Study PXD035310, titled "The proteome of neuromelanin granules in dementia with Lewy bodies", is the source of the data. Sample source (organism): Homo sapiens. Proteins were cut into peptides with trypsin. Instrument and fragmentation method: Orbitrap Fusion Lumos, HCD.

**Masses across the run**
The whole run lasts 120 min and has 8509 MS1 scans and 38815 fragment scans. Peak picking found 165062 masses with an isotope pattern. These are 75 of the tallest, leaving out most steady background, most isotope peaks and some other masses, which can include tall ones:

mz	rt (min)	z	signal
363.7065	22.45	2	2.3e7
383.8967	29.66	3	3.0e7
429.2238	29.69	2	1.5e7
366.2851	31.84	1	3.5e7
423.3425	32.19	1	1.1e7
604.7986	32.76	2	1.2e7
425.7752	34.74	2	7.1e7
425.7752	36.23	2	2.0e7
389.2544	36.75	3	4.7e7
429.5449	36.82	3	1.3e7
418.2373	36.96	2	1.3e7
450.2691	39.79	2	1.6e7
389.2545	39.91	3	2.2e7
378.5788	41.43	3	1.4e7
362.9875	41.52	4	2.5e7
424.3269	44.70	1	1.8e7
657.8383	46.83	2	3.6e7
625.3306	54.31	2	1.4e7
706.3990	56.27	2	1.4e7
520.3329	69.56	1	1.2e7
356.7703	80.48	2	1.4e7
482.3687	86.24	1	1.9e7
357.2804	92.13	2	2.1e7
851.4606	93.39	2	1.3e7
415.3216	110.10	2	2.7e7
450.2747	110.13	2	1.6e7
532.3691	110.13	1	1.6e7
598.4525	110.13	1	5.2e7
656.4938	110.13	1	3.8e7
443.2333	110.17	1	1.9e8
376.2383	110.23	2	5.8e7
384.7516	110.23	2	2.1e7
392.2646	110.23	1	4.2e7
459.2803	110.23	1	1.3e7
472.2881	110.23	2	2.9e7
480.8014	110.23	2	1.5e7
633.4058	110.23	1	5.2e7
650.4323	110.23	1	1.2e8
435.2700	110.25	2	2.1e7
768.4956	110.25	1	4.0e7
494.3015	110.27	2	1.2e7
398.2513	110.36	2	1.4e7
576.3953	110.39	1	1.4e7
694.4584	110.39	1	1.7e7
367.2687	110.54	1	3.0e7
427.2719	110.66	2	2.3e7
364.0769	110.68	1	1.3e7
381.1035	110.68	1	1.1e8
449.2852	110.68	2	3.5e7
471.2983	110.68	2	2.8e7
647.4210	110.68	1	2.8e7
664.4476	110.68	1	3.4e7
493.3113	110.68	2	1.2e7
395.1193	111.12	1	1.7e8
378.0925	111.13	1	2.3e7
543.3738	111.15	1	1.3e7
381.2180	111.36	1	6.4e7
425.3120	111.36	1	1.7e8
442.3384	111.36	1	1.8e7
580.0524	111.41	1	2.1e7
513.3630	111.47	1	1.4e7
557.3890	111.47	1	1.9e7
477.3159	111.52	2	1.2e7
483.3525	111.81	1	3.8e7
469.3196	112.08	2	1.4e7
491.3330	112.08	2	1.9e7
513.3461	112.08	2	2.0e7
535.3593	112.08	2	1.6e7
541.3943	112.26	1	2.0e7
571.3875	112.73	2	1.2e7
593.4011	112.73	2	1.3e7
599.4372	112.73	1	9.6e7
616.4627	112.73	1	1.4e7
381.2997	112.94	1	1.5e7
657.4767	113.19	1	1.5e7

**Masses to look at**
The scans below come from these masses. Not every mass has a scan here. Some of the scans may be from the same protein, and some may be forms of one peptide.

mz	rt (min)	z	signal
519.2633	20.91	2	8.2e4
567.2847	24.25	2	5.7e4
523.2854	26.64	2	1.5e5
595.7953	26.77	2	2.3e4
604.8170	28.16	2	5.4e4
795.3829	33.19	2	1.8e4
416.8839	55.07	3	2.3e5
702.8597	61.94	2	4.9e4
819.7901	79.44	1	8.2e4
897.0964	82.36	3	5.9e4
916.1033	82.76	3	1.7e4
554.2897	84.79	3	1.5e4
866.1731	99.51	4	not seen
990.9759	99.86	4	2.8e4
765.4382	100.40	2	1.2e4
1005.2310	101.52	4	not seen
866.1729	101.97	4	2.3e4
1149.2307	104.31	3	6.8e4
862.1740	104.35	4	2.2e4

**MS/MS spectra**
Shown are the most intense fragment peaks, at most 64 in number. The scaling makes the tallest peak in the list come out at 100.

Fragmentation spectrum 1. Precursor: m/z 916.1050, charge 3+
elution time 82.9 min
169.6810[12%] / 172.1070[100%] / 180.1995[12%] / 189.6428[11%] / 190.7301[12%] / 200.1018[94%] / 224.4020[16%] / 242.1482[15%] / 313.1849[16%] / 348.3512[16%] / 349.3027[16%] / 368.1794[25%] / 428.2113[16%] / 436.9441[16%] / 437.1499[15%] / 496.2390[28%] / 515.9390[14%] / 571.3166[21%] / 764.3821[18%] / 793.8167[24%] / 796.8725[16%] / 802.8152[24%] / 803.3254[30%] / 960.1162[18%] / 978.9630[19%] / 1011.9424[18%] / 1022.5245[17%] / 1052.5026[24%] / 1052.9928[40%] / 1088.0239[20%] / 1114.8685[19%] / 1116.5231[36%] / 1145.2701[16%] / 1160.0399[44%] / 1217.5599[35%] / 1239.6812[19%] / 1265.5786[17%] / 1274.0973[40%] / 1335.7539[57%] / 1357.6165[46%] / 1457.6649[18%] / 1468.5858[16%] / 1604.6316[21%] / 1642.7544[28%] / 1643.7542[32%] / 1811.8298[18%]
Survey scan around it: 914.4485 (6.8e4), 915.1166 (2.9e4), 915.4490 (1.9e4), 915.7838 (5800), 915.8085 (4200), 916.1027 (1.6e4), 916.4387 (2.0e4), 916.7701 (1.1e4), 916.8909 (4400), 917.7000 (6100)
Identified fragments:
- 172.1070: a2
- 200.1018: b2
- 1357.6165: y12
- 1160.0399: y21++
- 1274.0973: y23++
- 1116.5231: y20++
- 1217.5599: y22++
- 1643.7542: y14 M+1
- 1642.7544: y14
- 1052.5026: y18++
- 1088.0239: y19++
- 978.9630: y17++
- 1811.8298: b17-H2O
- 1265.5786: y23-NH3++
- 428.2113: b4
- 313.1849: b3
Ranking:
1. [+57.0215]-AALDSGAFQSVWVSTDHDEIENVAK [speculative, 30%]
2. another sequence or form [fair, 70%]

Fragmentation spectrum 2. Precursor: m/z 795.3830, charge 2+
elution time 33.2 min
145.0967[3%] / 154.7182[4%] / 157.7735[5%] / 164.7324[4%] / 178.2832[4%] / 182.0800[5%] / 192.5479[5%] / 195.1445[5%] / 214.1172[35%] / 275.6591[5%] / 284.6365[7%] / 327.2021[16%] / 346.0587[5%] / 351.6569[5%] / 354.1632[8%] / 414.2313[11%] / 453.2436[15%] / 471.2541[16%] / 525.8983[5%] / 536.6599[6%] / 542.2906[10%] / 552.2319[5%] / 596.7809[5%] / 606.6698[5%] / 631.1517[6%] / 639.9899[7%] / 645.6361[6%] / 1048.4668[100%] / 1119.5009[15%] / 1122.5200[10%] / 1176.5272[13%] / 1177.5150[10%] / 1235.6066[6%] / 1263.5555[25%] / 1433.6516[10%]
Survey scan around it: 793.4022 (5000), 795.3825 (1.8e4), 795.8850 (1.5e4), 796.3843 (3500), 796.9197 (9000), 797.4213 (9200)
Identified fragments:
- 1048.4668: y10
- 214.1172: b2
- 1263.5555: y13
- 471.2541: b5
- 327.2021: b3
- 1119.5009: y11
- 453.2436: b5-H2O
- 1176.5272: y12
- 414.2313: b4
- 542.2906: b6
- 1433.6516: y15
Ranking:
1. [+57.0215]-VGLSGAPADAC[+57.0215]STAQK [tentative, 40%]
2. another sequence or form [tentative, 60%]

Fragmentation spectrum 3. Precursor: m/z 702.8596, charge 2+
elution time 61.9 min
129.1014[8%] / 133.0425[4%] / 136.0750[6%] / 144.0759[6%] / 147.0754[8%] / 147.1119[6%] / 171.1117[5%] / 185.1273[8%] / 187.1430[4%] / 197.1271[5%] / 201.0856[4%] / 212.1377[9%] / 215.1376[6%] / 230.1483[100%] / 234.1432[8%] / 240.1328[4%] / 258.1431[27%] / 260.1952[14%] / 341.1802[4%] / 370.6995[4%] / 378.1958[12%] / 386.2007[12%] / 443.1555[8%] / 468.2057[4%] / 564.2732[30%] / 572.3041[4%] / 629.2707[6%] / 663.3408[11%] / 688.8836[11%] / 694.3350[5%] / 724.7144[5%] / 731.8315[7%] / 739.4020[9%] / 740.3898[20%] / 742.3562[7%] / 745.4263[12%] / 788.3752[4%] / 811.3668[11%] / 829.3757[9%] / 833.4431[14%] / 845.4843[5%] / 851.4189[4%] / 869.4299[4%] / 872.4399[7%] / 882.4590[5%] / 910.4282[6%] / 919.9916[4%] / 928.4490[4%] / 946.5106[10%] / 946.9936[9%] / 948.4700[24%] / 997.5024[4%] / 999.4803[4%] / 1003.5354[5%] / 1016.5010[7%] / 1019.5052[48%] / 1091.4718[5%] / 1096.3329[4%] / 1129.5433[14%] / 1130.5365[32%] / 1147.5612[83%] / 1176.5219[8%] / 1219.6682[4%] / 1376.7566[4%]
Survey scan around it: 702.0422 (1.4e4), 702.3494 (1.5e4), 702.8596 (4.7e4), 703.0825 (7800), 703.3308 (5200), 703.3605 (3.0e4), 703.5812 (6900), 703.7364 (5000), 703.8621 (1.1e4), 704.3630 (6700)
Identified fragments:
- 230.1483: a2
- 1147.5612: y11
- 1019.5052: y10
- 1130.5365: y11-NH3
- 564.2732: y5
- 258.1431: b2
- 948.4700: y9
- 833.4431: y8
- 386.2007: b3
- 378.1958: y4
- 663.3408: y6
- 234.1432: y2
- 129.1014: y1-H2O
- 147.1119: y1
- 694.3350: precursor-NH3++
- 171.1117: internal GL
- 240.1328: b2-H2O
Ranking:
1. [+57.0215]-SIQADGLVWGSSK [tentative, 60%]
2. another sequence or form [tentative, 40%]

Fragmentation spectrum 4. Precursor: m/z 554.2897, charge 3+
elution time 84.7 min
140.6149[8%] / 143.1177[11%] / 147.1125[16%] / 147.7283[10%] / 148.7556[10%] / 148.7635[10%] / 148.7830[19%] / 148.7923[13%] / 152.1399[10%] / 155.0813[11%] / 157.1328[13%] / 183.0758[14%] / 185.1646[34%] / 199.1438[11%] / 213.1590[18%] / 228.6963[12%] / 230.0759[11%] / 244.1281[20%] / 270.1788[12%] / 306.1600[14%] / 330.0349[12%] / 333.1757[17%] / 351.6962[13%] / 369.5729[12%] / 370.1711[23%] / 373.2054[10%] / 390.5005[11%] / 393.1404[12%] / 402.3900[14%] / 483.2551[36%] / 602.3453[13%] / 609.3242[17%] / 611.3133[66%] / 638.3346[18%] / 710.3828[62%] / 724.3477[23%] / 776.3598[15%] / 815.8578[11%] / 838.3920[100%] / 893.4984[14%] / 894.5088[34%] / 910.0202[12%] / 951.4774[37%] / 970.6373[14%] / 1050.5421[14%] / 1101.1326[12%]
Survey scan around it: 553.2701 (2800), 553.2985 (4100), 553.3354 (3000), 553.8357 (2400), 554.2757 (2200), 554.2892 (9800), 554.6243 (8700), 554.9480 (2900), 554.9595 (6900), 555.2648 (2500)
Identified fragments:
- 838.3920: y7
- 611.3133: b6
- 710.3828: b7
- 951.4774: y8
- 483.2551: b5
- 185.1646: internal VL-CO
- 724.3477: y6
- 370.1711: b4
- 244.1281: y2-H2O
- 213.1590: internal VL
- 333.1757: y3
- 609.3242: y5
- 147.1125: y1
- 1050.5421: y9
- 393.1404: internal NDY
- 230.0759: internal ND
Ranking:
1. [+57.0215]-SPAGLQVLNDYLADK [fair, 70%]
2. another sequence or form [speculative, 30%]

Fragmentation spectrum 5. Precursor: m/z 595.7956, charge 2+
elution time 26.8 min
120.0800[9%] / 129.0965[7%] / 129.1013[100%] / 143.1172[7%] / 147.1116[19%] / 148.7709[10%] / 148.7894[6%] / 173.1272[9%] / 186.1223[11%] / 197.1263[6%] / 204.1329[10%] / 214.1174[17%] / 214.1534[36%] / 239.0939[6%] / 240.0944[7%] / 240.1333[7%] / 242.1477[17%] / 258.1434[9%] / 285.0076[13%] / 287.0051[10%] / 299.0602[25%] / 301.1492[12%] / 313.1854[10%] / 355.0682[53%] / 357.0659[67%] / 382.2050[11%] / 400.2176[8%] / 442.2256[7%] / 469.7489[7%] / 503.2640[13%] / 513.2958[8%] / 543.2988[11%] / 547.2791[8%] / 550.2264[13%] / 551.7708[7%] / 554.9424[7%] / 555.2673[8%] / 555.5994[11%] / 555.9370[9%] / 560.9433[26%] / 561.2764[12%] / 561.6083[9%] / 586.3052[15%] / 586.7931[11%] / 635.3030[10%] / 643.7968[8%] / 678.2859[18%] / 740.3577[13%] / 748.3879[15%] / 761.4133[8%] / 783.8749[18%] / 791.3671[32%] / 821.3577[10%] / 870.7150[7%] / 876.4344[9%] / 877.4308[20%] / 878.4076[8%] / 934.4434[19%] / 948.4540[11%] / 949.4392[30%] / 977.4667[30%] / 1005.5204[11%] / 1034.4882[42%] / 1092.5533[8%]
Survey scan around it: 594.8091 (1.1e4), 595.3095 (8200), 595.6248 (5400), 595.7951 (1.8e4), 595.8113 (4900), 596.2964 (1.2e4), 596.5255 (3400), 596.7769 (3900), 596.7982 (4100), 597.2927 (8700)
Identified fragments:
- 129.1013: a1
- 1034.4882: y10
- 791.3671: y7
- 977.4667: y9
- 147.1116: y1
- 678.2859: y6
- 214.1174: b2
- 550.2264: y5
- 301.1492: b3
- 382.2050: b4-H2O
- 186.1223: a2
- 204.1329: y2
- 400.2176: b4
- 513.2958: b5
Ranking:
1. [+57.0215]-VGSVLQEGC[+57.0215]GK [good, 85%]
2. another sequence or form [speculative, 15%]

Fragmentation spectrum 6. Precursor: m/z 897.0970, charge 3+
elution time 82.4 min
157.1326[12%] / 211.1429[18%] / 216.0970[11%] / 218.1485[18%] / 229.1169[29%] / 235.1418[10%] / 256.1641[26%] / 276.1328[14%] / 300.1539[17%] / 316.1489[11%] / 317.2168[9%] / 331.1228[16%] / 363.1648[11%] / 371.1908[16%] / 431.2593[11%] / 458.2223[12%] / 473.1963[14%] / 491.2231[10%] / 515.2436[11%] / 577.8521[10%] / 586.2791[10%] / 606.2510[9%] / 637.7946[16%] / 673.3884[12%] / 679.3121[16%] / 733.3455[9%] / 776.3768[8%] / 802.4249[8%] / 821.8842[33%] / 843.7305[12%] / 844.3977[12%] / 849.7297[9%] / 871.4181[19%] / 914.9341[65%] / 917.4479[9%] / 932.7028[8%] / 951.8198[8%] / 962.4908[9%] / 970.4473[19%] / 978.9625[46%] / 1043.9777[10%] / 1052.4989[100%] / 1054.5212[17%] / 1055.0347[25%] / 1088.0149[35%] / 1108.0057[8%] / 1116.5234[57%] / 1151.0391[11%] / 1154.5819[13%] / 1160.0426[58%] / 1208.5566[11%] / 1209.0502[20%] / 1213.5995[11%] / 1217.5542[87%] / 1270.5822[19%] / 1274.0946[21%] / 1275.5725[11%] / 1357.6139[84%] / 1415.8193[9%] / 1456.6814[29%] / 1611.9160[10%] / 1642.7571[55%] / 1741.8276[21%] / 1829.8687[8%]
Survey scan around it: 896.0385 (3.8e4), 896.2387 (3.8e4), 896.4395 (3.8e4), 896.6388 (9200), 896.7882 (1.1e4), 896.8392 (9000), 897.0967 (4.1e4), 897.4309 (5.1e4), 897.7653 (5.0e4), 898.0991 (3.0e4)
Identified fragments:
- 1052.4989: y18++
- 1217.5542: y22++
- 1357.6139: y12
- 914.9341: y16++
- 1160.0426: y21++
- 1116.5234: y20++
- 1642.7571: y14
- 978.9625: y17++
- 1088.0149: y19++
- 821.8842: y14++
- 229.1169: internal LD
- 1456.6814: y13
- 256.1641: b3
- 1741.8276: y15
- 1274.0946: y23++
- 1209.0502: y22-NH3++
- 970.4473: y17-NH3++
- 871.4181: y15++
- 1270.5822: y11
- 218.1485: y2
- 300.1539: internal ALD
- 679.3121: y12++
- 331.1228: internal DSGA
- 371.1908: b4
- 276.1328: internal FQ
- 458.2223: b5
- 673.3884: y6
- 363.1648: internal FQS
- 1208.5566: y22-H2O++
- 431.2593: y4
- 515.2436: b6
- 316.1489: internal LDS
- 216.0970: internal QS
- 1151.0391: y21-H2O++
- 1043.9777: y18-NH3++
- 586.2791: b7
- 317.2168: y3
- 849.7297: y23+++
- 733.3455: b8
- 917.4479: y8
- 802.4249: y7
- 1108.0057: y20-NH3++
Ranking:
1. AALDSGAFQSVWVSTDHDEIENVAK [firm, 99%]

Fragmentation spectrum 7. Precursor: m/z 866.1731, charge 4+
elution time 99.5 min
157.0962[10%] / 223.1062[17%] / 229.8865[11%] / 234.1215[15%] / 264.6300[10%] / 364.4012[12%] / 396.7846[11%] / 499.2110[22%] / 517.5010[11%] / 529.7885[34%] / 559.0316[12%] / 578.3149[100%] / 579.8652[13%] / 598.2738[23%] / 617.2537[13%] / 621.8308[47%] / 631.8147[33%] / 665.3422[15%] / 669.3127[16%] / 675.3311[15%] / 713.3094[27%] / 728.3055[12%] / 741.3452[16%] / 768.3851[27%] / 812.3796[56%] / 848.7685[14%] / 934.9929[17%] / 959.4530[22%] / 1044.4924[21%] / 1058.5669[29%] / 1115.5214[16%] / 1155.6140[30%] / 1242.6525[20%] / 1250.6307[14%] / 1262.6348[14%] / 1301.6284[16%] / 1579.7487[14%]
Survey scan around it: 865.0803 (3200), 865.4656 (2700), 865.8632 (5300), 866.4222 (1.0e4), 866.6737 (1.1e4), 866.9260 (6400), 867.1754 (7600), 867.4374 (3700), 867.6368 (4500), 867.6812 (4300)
Identified fragments:
- 812.3796: b7
- 631.8147: y11++
- 713.3094: b6
- 768.3851: y14++
- 499.2110: internal PSQAD
- 223.1062: a2
- 675.3311: y12++
- 1262.6348: y11
- 1579.7487: b15
Ranking:
1. SYIEGYVPSQADVAVFEAVSSP[+15.9949]PPADLC[+57.0215]HALR [speculative, 10%]
2. SYIEGYVPSQADVAVFEAVSSPP[+15.9949]PADLC[+57.0215]HALR [speculative, 10%]
3. SYIEGYVPSQADVAVFEAVSSPPP[+15.9949]ADLC[+57.0215]HALR [speculative, 10%]
4. SYIEGYVPSQADVAVFEAVSSPPPADLC[+57.0215]H[+15.9949]ALR [speculative, 5%]
5. another sequence or form [fair, 65%]
The fragments leave the site open.

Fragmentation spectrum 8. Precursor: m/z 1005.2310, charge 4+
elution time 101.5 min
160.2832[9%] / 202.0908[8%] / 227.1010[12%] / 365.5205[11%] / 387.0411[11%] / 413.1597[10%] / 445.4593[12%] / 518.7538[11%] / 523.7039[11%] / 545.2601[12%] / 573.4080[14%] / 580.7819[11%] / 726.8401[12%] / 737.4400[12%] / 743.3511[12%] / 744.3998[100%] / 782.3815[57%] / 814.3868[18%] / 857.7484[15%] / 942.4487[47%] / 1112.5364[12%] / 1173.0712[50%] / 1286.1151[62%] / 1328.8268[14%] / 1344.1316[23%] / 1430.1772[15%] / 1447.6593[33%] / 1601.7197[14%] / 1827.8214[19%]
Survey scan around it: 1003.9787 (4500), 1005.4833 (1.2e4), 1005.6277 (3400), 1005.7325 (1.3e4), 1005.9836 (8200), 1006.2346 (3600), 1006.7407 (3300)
Identified fragments: -
Ranking: no reliable match

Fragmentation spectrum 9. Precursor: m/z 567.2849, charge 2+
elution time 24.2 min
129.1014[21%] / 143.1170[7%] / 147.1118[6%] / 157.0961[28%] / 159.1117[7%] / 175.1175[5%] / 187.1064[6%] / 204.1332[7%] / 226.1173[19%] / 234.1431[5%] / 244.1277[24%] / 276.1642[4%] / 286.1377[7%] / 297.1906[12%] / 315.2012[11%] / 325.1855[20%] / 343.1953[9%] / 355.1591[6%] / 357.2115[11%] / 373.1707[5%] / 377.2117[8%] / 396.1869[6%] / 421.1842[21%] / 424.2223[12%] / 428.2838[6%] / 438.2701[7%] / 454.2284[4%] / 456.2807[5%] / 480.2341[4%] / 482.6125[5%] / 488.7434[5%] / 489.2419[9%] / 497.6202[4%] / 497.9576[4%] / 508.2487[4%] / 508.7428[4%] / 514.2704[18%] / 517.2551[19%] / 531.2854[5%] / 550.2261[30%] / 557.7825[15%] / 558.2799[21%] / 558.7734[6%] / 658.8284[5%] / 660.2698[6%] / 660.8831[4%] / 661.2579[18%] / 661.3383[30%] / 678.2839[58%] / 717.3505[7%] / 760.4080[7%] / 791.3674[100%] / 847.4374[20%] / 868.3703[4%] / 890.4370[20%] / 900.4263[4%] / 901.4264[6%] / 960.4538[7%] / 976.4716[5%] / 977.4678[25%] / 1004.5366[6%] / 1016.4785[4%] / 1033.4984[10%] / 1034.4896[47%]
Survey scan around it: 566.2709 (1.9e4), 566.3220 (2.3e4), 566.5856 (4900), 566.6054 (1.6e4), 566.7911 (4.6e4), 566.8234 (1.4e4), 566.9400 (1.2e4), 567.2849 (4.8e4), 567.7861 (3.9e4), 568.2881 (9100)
Relative to scan 5, the neutral mass is about 57.02 Da lighter. The peaks in common include that scan's y1, y2, y5, y6, y7, y9 and y10. Moved by the same mass: that scan's b2 to 157.0961, b3 to 244.1277, b4 to 343.1953, b5 to 456.2807.
Identified fragments:
- 791.3674: y7
- 678.2839: y6
- 1034.4896: y10
- 550.2261: y5
- 157.0961: b2
- 977.4678: y9
- 244.1277: b3
- 421.1842: y4
- 558.2799: precursor-H2O++
- 129.1014: a2
- 890.4370: y8
- 325.1855: b4-H2O
- 226.1173: b3-H2O
- 661.2579: y6-NH3
- 315.2012: a4
- 357.2115: internal GSVL
- 489.2419: y9++
- 343.1953: b4
- 204.1332: y2
- 438.2701: b5-H2O
- 558.7734: precursor-NH3++
- 147.1118: y1
- 187.1064: y2-NH3
- 428.2838: a5
- 396.1869: y7++
- 660.2698: y6-H2O
- 456.2807: b5
- 508.7428: y10-H2O++
- 480.2341: y9-H2O++
- 1016.4785: y10-H2O
Ranking:
1. VGSVLQEGC[+57.0215]GK [firm, 99%]

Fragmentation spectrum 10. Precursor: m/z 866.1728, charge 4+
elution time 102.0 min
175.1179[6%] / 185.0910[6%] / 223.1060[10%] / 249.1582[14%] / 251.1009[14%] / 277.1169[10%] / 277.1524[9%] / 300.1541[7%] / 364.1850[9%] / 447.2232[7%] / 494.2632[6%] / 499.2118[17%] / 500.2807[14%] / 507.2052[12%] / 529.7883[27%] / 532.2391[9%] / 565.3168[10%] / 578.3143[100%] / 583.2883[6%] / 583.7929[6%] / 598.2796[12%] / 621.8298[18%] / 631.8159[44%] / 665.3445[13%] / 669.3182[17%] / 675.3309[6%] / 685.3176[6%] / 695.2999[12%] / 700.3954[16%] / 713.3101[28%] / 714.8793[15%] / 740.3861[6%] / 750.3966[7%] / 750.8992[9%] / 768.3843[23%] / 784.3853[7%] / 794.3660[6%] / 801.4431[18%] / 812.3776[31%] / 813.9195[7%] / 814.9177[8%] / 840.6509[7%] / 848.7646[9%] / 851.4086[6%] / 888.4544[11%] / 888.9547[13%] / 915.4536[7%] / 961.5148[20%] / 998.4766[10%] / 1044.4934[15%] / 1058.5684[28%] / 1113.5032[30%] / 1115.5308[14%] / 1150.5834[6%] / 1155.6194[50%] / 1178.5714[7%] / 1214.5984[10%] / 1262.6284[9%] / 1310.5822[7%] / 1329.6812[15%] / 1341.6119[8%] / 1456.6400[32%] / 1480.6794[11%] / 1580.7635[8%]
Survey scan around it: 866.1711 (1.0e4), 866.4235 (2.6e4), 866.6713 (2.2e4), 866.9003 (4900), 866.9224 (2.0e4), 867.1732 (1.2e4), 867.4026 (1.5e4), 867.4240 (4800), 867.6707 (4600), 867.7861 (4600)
Identified fragments:
- 631.8159: y11++
- 812.3776: b7
- 713.3101: b6
- 768.3843: y14++
- 499.2118: internal PSQAD
- 251.1009: b2
- 598.2796: internal PSQADV
- 695.2999: b6-H2O
- 1480.6794: b14
- 223.1060: a2
- 364.1850: b3
- 1262.6284: y11
- 532.2391: b5-H2O
- 784.3853: a7
- 447.2232: internal YVPS
- 1310.5822: b12
- 300.1541: internal IEG
- 675.3309: y12++
- 794.3660: b7-H2O
- 175.1179: y1
- 685.3176: a6
- 583.7929: y10++ M+1
- 583.2883: y10++
Ranking:
1. SYIEGYVPSQADVAVFEAVSSPP[+15.9949]PADLC[+57.0215]HALR [speculative, 15%]
2. SYIEGYVPSQADVAVFEAVSSPPP[+15.9949]ADLC[+57.0215]HALR [speculative, 15%]
3. SYIEGYVPSQADVAVFEAVSSPPPADLC[+57.0215]H[+15.9949]ALR [speculative, 5%]
4. another sequence or form [fair, 65%]
The fragments leave the site open.

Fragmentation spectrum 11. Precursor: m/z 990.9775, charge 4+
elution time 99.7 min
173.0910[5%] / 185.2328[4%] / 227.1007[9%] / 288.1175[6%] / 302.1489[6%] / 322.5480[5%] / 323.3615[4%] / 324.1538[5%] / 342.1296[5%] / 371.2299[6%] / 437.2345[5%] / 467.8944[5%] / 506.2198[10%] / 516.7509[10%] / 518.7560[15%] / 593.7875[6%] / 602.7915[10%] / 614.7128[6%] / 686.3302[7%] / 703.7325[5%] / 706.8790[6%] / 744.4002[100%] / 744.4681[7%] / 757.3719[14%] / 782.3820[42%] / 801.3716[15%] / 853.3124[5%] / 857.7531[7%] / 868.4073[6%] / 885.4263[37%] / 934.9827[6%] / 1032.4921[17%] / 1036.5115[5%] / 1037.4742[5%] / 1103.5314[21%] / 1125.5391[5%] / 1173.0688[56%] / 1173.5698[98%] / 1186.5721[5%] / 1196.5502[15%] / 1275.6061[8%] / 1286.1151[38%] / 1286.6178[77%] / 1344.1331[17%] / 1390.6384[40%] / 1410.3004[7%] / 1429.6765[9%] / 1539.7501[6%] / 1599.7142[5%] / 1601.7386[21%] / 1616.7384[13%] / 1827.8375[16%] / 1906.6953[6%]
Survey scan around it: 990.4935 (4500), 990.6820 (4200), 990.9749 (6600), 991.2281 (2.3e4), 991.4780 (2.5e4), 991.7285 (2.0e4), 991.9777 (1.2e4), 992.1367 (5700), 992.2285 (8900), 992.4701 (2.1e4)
Identified fragments:
- 744.4002: y6
- 1173.5698: y20++ M+1
- 1286.6178: y22++ M+1
- 1173.0688: y20++
- 782.3820: y20+++
- 1390.6384: b13
- 1286.1151: y22++
- 885.4263: b8
- 1103.5314: b10
- 1032.4921: b9
- 1196.5502: y10
- 757.3719: b7
- 1616.7384: b15
- 602.7915: b11++
- 516.7509: b9++
- 227.1007: internal PE
- 1429.6765: y25++
- 1275.6061: b12
- 686.3302: b6
- 857.7531: y22+++
- 371.2299: b3
- 868.4073: b8-NH3
- 288.1175: internal TAD
- 593.7875: b11-H2O++
- 1186.5721: b11-H2O
- 1599.7142: b15-NH3
- 324.1538: internal PEP
- 342.1296: internal DPE
- 173.0910: internal AT
- 437.2345: internal EPPL
Ranking:
1. KEIEDAAQFATADPEPPLEELGYHIYSSDPPFEVR [good, 90%]

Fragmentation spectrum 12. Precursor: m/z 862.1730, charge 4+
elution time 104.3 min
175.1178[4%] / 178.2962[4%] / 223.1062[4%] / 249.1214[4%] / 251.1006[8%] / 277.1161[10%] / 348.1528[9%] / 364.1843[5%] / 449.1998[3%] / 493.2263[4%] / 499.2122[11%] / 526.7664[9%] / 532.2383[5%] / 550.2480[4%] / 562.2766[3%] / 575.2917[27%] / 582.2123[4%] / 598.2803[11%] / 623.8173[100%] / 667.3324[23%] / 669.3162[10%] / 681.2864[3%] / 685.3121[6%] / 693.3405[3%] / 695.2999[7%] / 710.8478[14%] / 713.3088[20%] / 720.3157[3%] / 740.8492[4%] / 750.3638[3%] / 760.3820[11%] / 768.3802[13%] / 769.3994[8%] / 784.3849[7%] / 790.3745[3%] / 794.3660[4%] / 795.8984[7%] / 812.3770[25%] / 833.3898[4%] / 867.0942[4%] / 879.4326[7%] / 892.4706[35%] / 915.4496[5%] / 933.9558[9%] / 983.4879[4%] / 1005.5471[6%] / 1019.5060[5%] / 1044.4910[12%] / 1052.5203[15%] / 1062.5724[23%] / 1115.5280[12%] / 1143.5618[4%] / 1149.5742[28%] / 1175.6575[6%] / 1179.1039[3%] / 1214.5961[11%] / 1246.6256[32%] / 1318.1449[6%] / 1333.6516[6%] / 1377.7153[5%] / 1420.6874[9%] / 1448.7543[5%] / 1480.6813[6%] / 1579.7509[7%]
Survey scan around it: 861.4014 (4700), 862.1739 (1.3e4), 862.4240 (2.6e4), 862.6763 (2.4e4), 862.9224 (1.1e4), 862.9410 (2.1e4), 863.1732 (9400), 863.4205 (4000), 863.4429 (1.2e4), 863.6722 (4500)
Identified fragments:
- 623.8173: y11++
- 1246.6256: y11
- 1149.5742: y10
- 575.2917: y10++
- 812.3770: b7
- 667.3324: y12++
- 713.3088: b6
- 1052.5203: y9
- 710.8478: y13++
- 760.3820: y14++
- 499.2122: internal PSQAD
- 598.2803: internal PSQADV
- 1420.6874: y13
- 933.9558: y17++
- 526.7664: y9++
- 251.1006: b2
- 795.8984: y15++
- 1579.7509: b15
- 695.2999: b6-H2O
- 784.3849: a7
- 685.3121: a6
- 1480.6813: b14
- 1333.6516: y12
- 532.2383: b5-H2O
- 364.1843: b3
- 794.3660: b7-H2O
- 223.1062: a2
- 493.2263: b4
- 175.1178: y1
- 550.2480: b5
- 983.4879: y18++
- 449.1998: internal EGYV
Ranking:
1. SYIEGYVPSQADVAVFEAVSSPPPADLC[+57.0215]HALR [firm, 99%]
Probable co-eluting peptide: EFADSLGIPFLETSAK (2+, m/z 862.94): b2 277.1161, b3 348.1528, b7 720.3157, y8 892.4706, y9 1005.5471, y10 1062.5724, y11 1175.6575, y13 1377.7153, y14 1448.7543

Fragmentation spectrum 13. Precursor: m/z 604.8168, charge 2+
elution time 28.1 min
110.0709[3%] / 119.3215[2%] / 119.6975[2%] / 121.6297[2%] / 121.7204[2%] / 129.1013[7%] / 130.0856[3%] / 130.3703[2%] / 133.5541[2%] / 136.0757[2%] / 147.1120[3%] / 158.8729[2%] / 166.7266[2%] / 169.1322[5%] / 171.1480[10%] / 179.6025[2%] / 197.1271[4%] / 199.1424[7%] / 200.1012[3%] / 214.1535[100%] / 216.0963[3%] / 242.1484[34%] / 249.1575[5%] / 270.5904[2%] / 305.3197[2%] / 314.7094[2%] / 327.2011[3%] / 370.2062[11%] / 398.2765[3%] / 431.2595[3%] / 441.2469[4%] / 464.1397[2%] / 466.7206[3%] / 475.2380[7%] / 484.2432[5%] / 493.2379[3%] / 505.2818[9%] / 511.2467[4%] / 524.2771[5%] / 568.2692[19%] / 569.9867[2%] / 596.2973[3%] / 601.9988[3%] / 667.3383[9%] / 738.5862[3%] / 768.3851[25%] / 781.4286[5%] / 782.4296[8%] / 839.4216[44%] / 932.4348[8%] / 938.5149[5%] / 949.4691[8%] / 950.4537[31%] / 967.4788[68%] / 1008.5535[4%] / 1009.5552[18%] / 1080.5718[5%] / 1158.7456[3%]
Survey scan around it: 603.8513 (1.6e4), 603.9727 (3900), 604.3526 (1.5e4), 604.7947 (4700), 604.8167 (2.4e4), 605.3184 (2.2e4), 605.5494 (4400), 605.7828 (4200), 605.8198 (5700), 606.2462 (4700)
Identified fragments:
- 214.1535: a2
- 967.4788: y9
- 839.4216: y8
- 242.1484: b2
- 950.4537: y9-NH3
- 768.3851: y7
- 568.2692: y5
- 370.2062: b3
- 667.3383: y6
- 949.4691: y9-H2O
- 475.2380: y9-H2O++
- 129.1013: y1-H2O
- 1080.5718: y10
- 524.2771: b5-H2O
- 484.2432: y9++
- 511.2467: y4
- 441.2469: b4
- 596.2973: precursor-NH3++
- 147.1120: y1
- 493.2379: y4-H2O
- 130.0856: y1-NH3
- 200.1012: internal QA
- 136.0757: imm Y
Ranking:
1. [+57.0215]-ALQATVGNSYK [fair, 65%]
2. another sequence or form [speculative, 35%]

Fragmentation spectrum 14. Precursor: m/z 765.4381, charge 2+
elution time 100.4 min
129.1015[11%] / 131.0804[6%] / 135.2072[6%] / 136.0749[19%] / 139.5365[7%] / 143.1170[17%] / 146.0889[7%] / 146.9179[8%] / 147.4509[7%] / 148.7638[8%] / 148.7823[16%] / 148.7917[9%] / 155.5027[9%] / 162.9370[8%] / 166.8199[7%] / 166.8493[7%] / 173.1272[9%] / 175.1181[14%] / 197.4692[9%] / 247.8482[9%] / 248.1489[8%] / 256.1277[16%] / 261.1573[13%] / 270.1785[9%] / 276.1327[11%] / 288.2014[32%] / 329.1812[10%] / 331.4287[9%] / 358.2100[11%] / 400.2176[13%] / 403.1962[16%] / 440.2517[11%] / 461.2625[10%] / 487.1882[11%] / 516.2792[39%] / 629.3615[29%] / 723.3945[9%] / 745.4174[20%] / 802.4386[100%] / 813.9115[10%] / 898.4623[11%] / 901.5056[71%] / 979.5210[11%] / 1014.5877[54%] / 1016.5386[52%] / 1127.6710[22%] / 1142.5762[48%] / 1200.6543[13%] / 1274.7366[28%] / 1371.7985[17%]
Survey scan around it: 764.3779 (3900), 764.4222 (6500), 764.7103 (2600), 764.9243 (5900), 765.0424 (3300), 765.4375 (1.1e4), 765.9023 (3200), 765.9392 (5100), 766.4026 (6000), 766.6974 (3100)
Identified fragments:
- 802.4386: y7
- 901.5056: y8
- 1014.5877: y9
- 516.2792: b4
- 288.2014: y2
- 629.3615: b5
- 1274.7366: y11
- 1127.6710: y10
- 745.4174: y6
- 1371.7985: y12
- 403.1962: b3
- 256.1277: b2
- 175.1181: y1
- 261.1573: internal FL
- 400.2176: internal GTQI
- 358.2100: internal PFL
- 270.1785: internal LVG
- 131.0804: a1
Ranking:
1. [+57.0215]-TPFLLVGTQIDLR [good, 85%]
2. another sequence or form [speculative, 15%]

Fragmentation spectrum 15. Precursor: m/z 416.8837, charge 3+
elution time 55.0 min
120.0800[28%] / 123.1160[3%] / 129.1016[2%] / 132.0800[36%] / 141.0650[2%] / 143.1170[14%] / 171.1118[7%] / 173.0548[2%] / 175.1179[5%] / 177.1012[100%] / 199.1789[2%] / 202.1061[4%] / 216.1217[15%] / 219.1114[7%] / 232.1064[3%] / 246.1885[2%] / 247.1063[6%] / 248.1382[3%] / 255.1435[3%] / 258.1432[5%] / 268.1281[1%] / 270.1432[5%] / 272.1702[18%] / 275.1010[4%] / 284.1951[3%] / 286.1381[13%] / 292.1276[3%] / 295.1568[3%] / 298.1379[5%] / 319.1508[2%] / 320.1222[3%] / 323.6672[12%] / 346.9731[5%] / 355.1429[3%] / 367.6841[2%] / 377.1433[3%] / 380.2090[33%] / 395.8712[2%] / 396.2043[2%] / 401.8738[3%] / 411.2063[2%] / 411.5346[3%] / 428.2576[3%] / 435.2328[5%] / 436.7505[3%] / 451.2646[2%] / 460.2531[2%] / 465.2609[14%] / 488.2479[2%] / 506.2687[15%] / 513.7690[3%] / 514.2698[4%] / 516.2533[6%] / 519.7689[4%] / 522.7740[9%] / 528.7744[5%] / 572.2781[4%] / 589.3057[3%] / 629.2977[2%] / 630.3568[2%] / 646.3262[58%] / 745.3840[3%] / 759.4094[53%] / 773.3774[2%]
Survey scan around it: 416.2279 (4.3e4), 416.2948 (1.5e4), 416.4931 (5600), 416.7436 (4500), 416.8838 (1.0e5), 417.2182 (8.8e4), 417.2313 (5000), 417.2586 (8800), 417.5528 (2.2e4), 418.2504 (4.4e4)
Identified fragments: -
Ranking: not identified

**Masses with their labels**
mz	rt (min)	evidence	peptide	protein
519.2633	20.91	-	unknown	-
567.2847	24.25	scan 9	VGSVLQEGC[+57.0215]GK	SDHA
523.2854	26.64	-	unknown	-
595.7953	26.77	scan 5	[+57.0215]-VGSVLQEGC[+57.0215]GK	SDHA
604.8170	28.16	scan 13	[+57.0215]-ALQATVGNSYK (uncertain)	LAMP1, if the peptide is right
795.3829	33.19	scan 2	[+57.0215]-VGLSGAPADAC[+57.0215]STAQK (only a guess)	CMAS, if the peptide is right
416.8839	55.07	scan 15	unknown	-
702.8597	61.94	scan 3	[+57.0215]-SIQADGLVWGSSK (uncertain)	EEF1B2, if the peptide is right
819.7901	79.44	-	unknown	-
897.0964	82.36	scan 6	AALDSGAFQSVWVSTDHDEIENVAK	CMAS
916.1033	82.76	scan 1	[+57.0215]-AALDSGAFQSVWVSTDHDEIENVAK (only a guess)	CMAS, if the peptide is right
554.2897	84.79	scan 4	[+57.0215]-SPAGLQVLNDYLADK (uncertain)	EEF1B2, if the peptide is right
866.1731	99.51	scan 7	SYIEGYVPSQADVAVFEAVSSP[+15.9949]PPADLC[+57.0215]HALR (only a guess)	EEF1B2, if the peptide is right
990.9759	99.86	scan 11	KEIEDAAQFATADPEPPLEELGYHIYSSDPPFEVR	PDHA1
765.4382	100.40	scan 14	[+57.0215]-TPFLLVGTQIDLR	CDC42
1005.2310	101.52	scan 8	unknown	-
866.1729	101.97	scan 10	SYIEGYVPSQADVAVFEAVSSPP[+15.9949]PADLC[+57.0215]HALR (only a guess)	EEF1B2, if the peptide is right
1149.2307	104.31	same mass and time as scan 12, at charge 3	SYIEGYVPSQADVAVFEAVSSPPPADLC[+57.0215]HALR	EEF1B2
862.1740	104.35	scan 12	SYIEGYVPSQADVAVFEAVSSPPPADLC[+57.0215]HALR	EEF1B2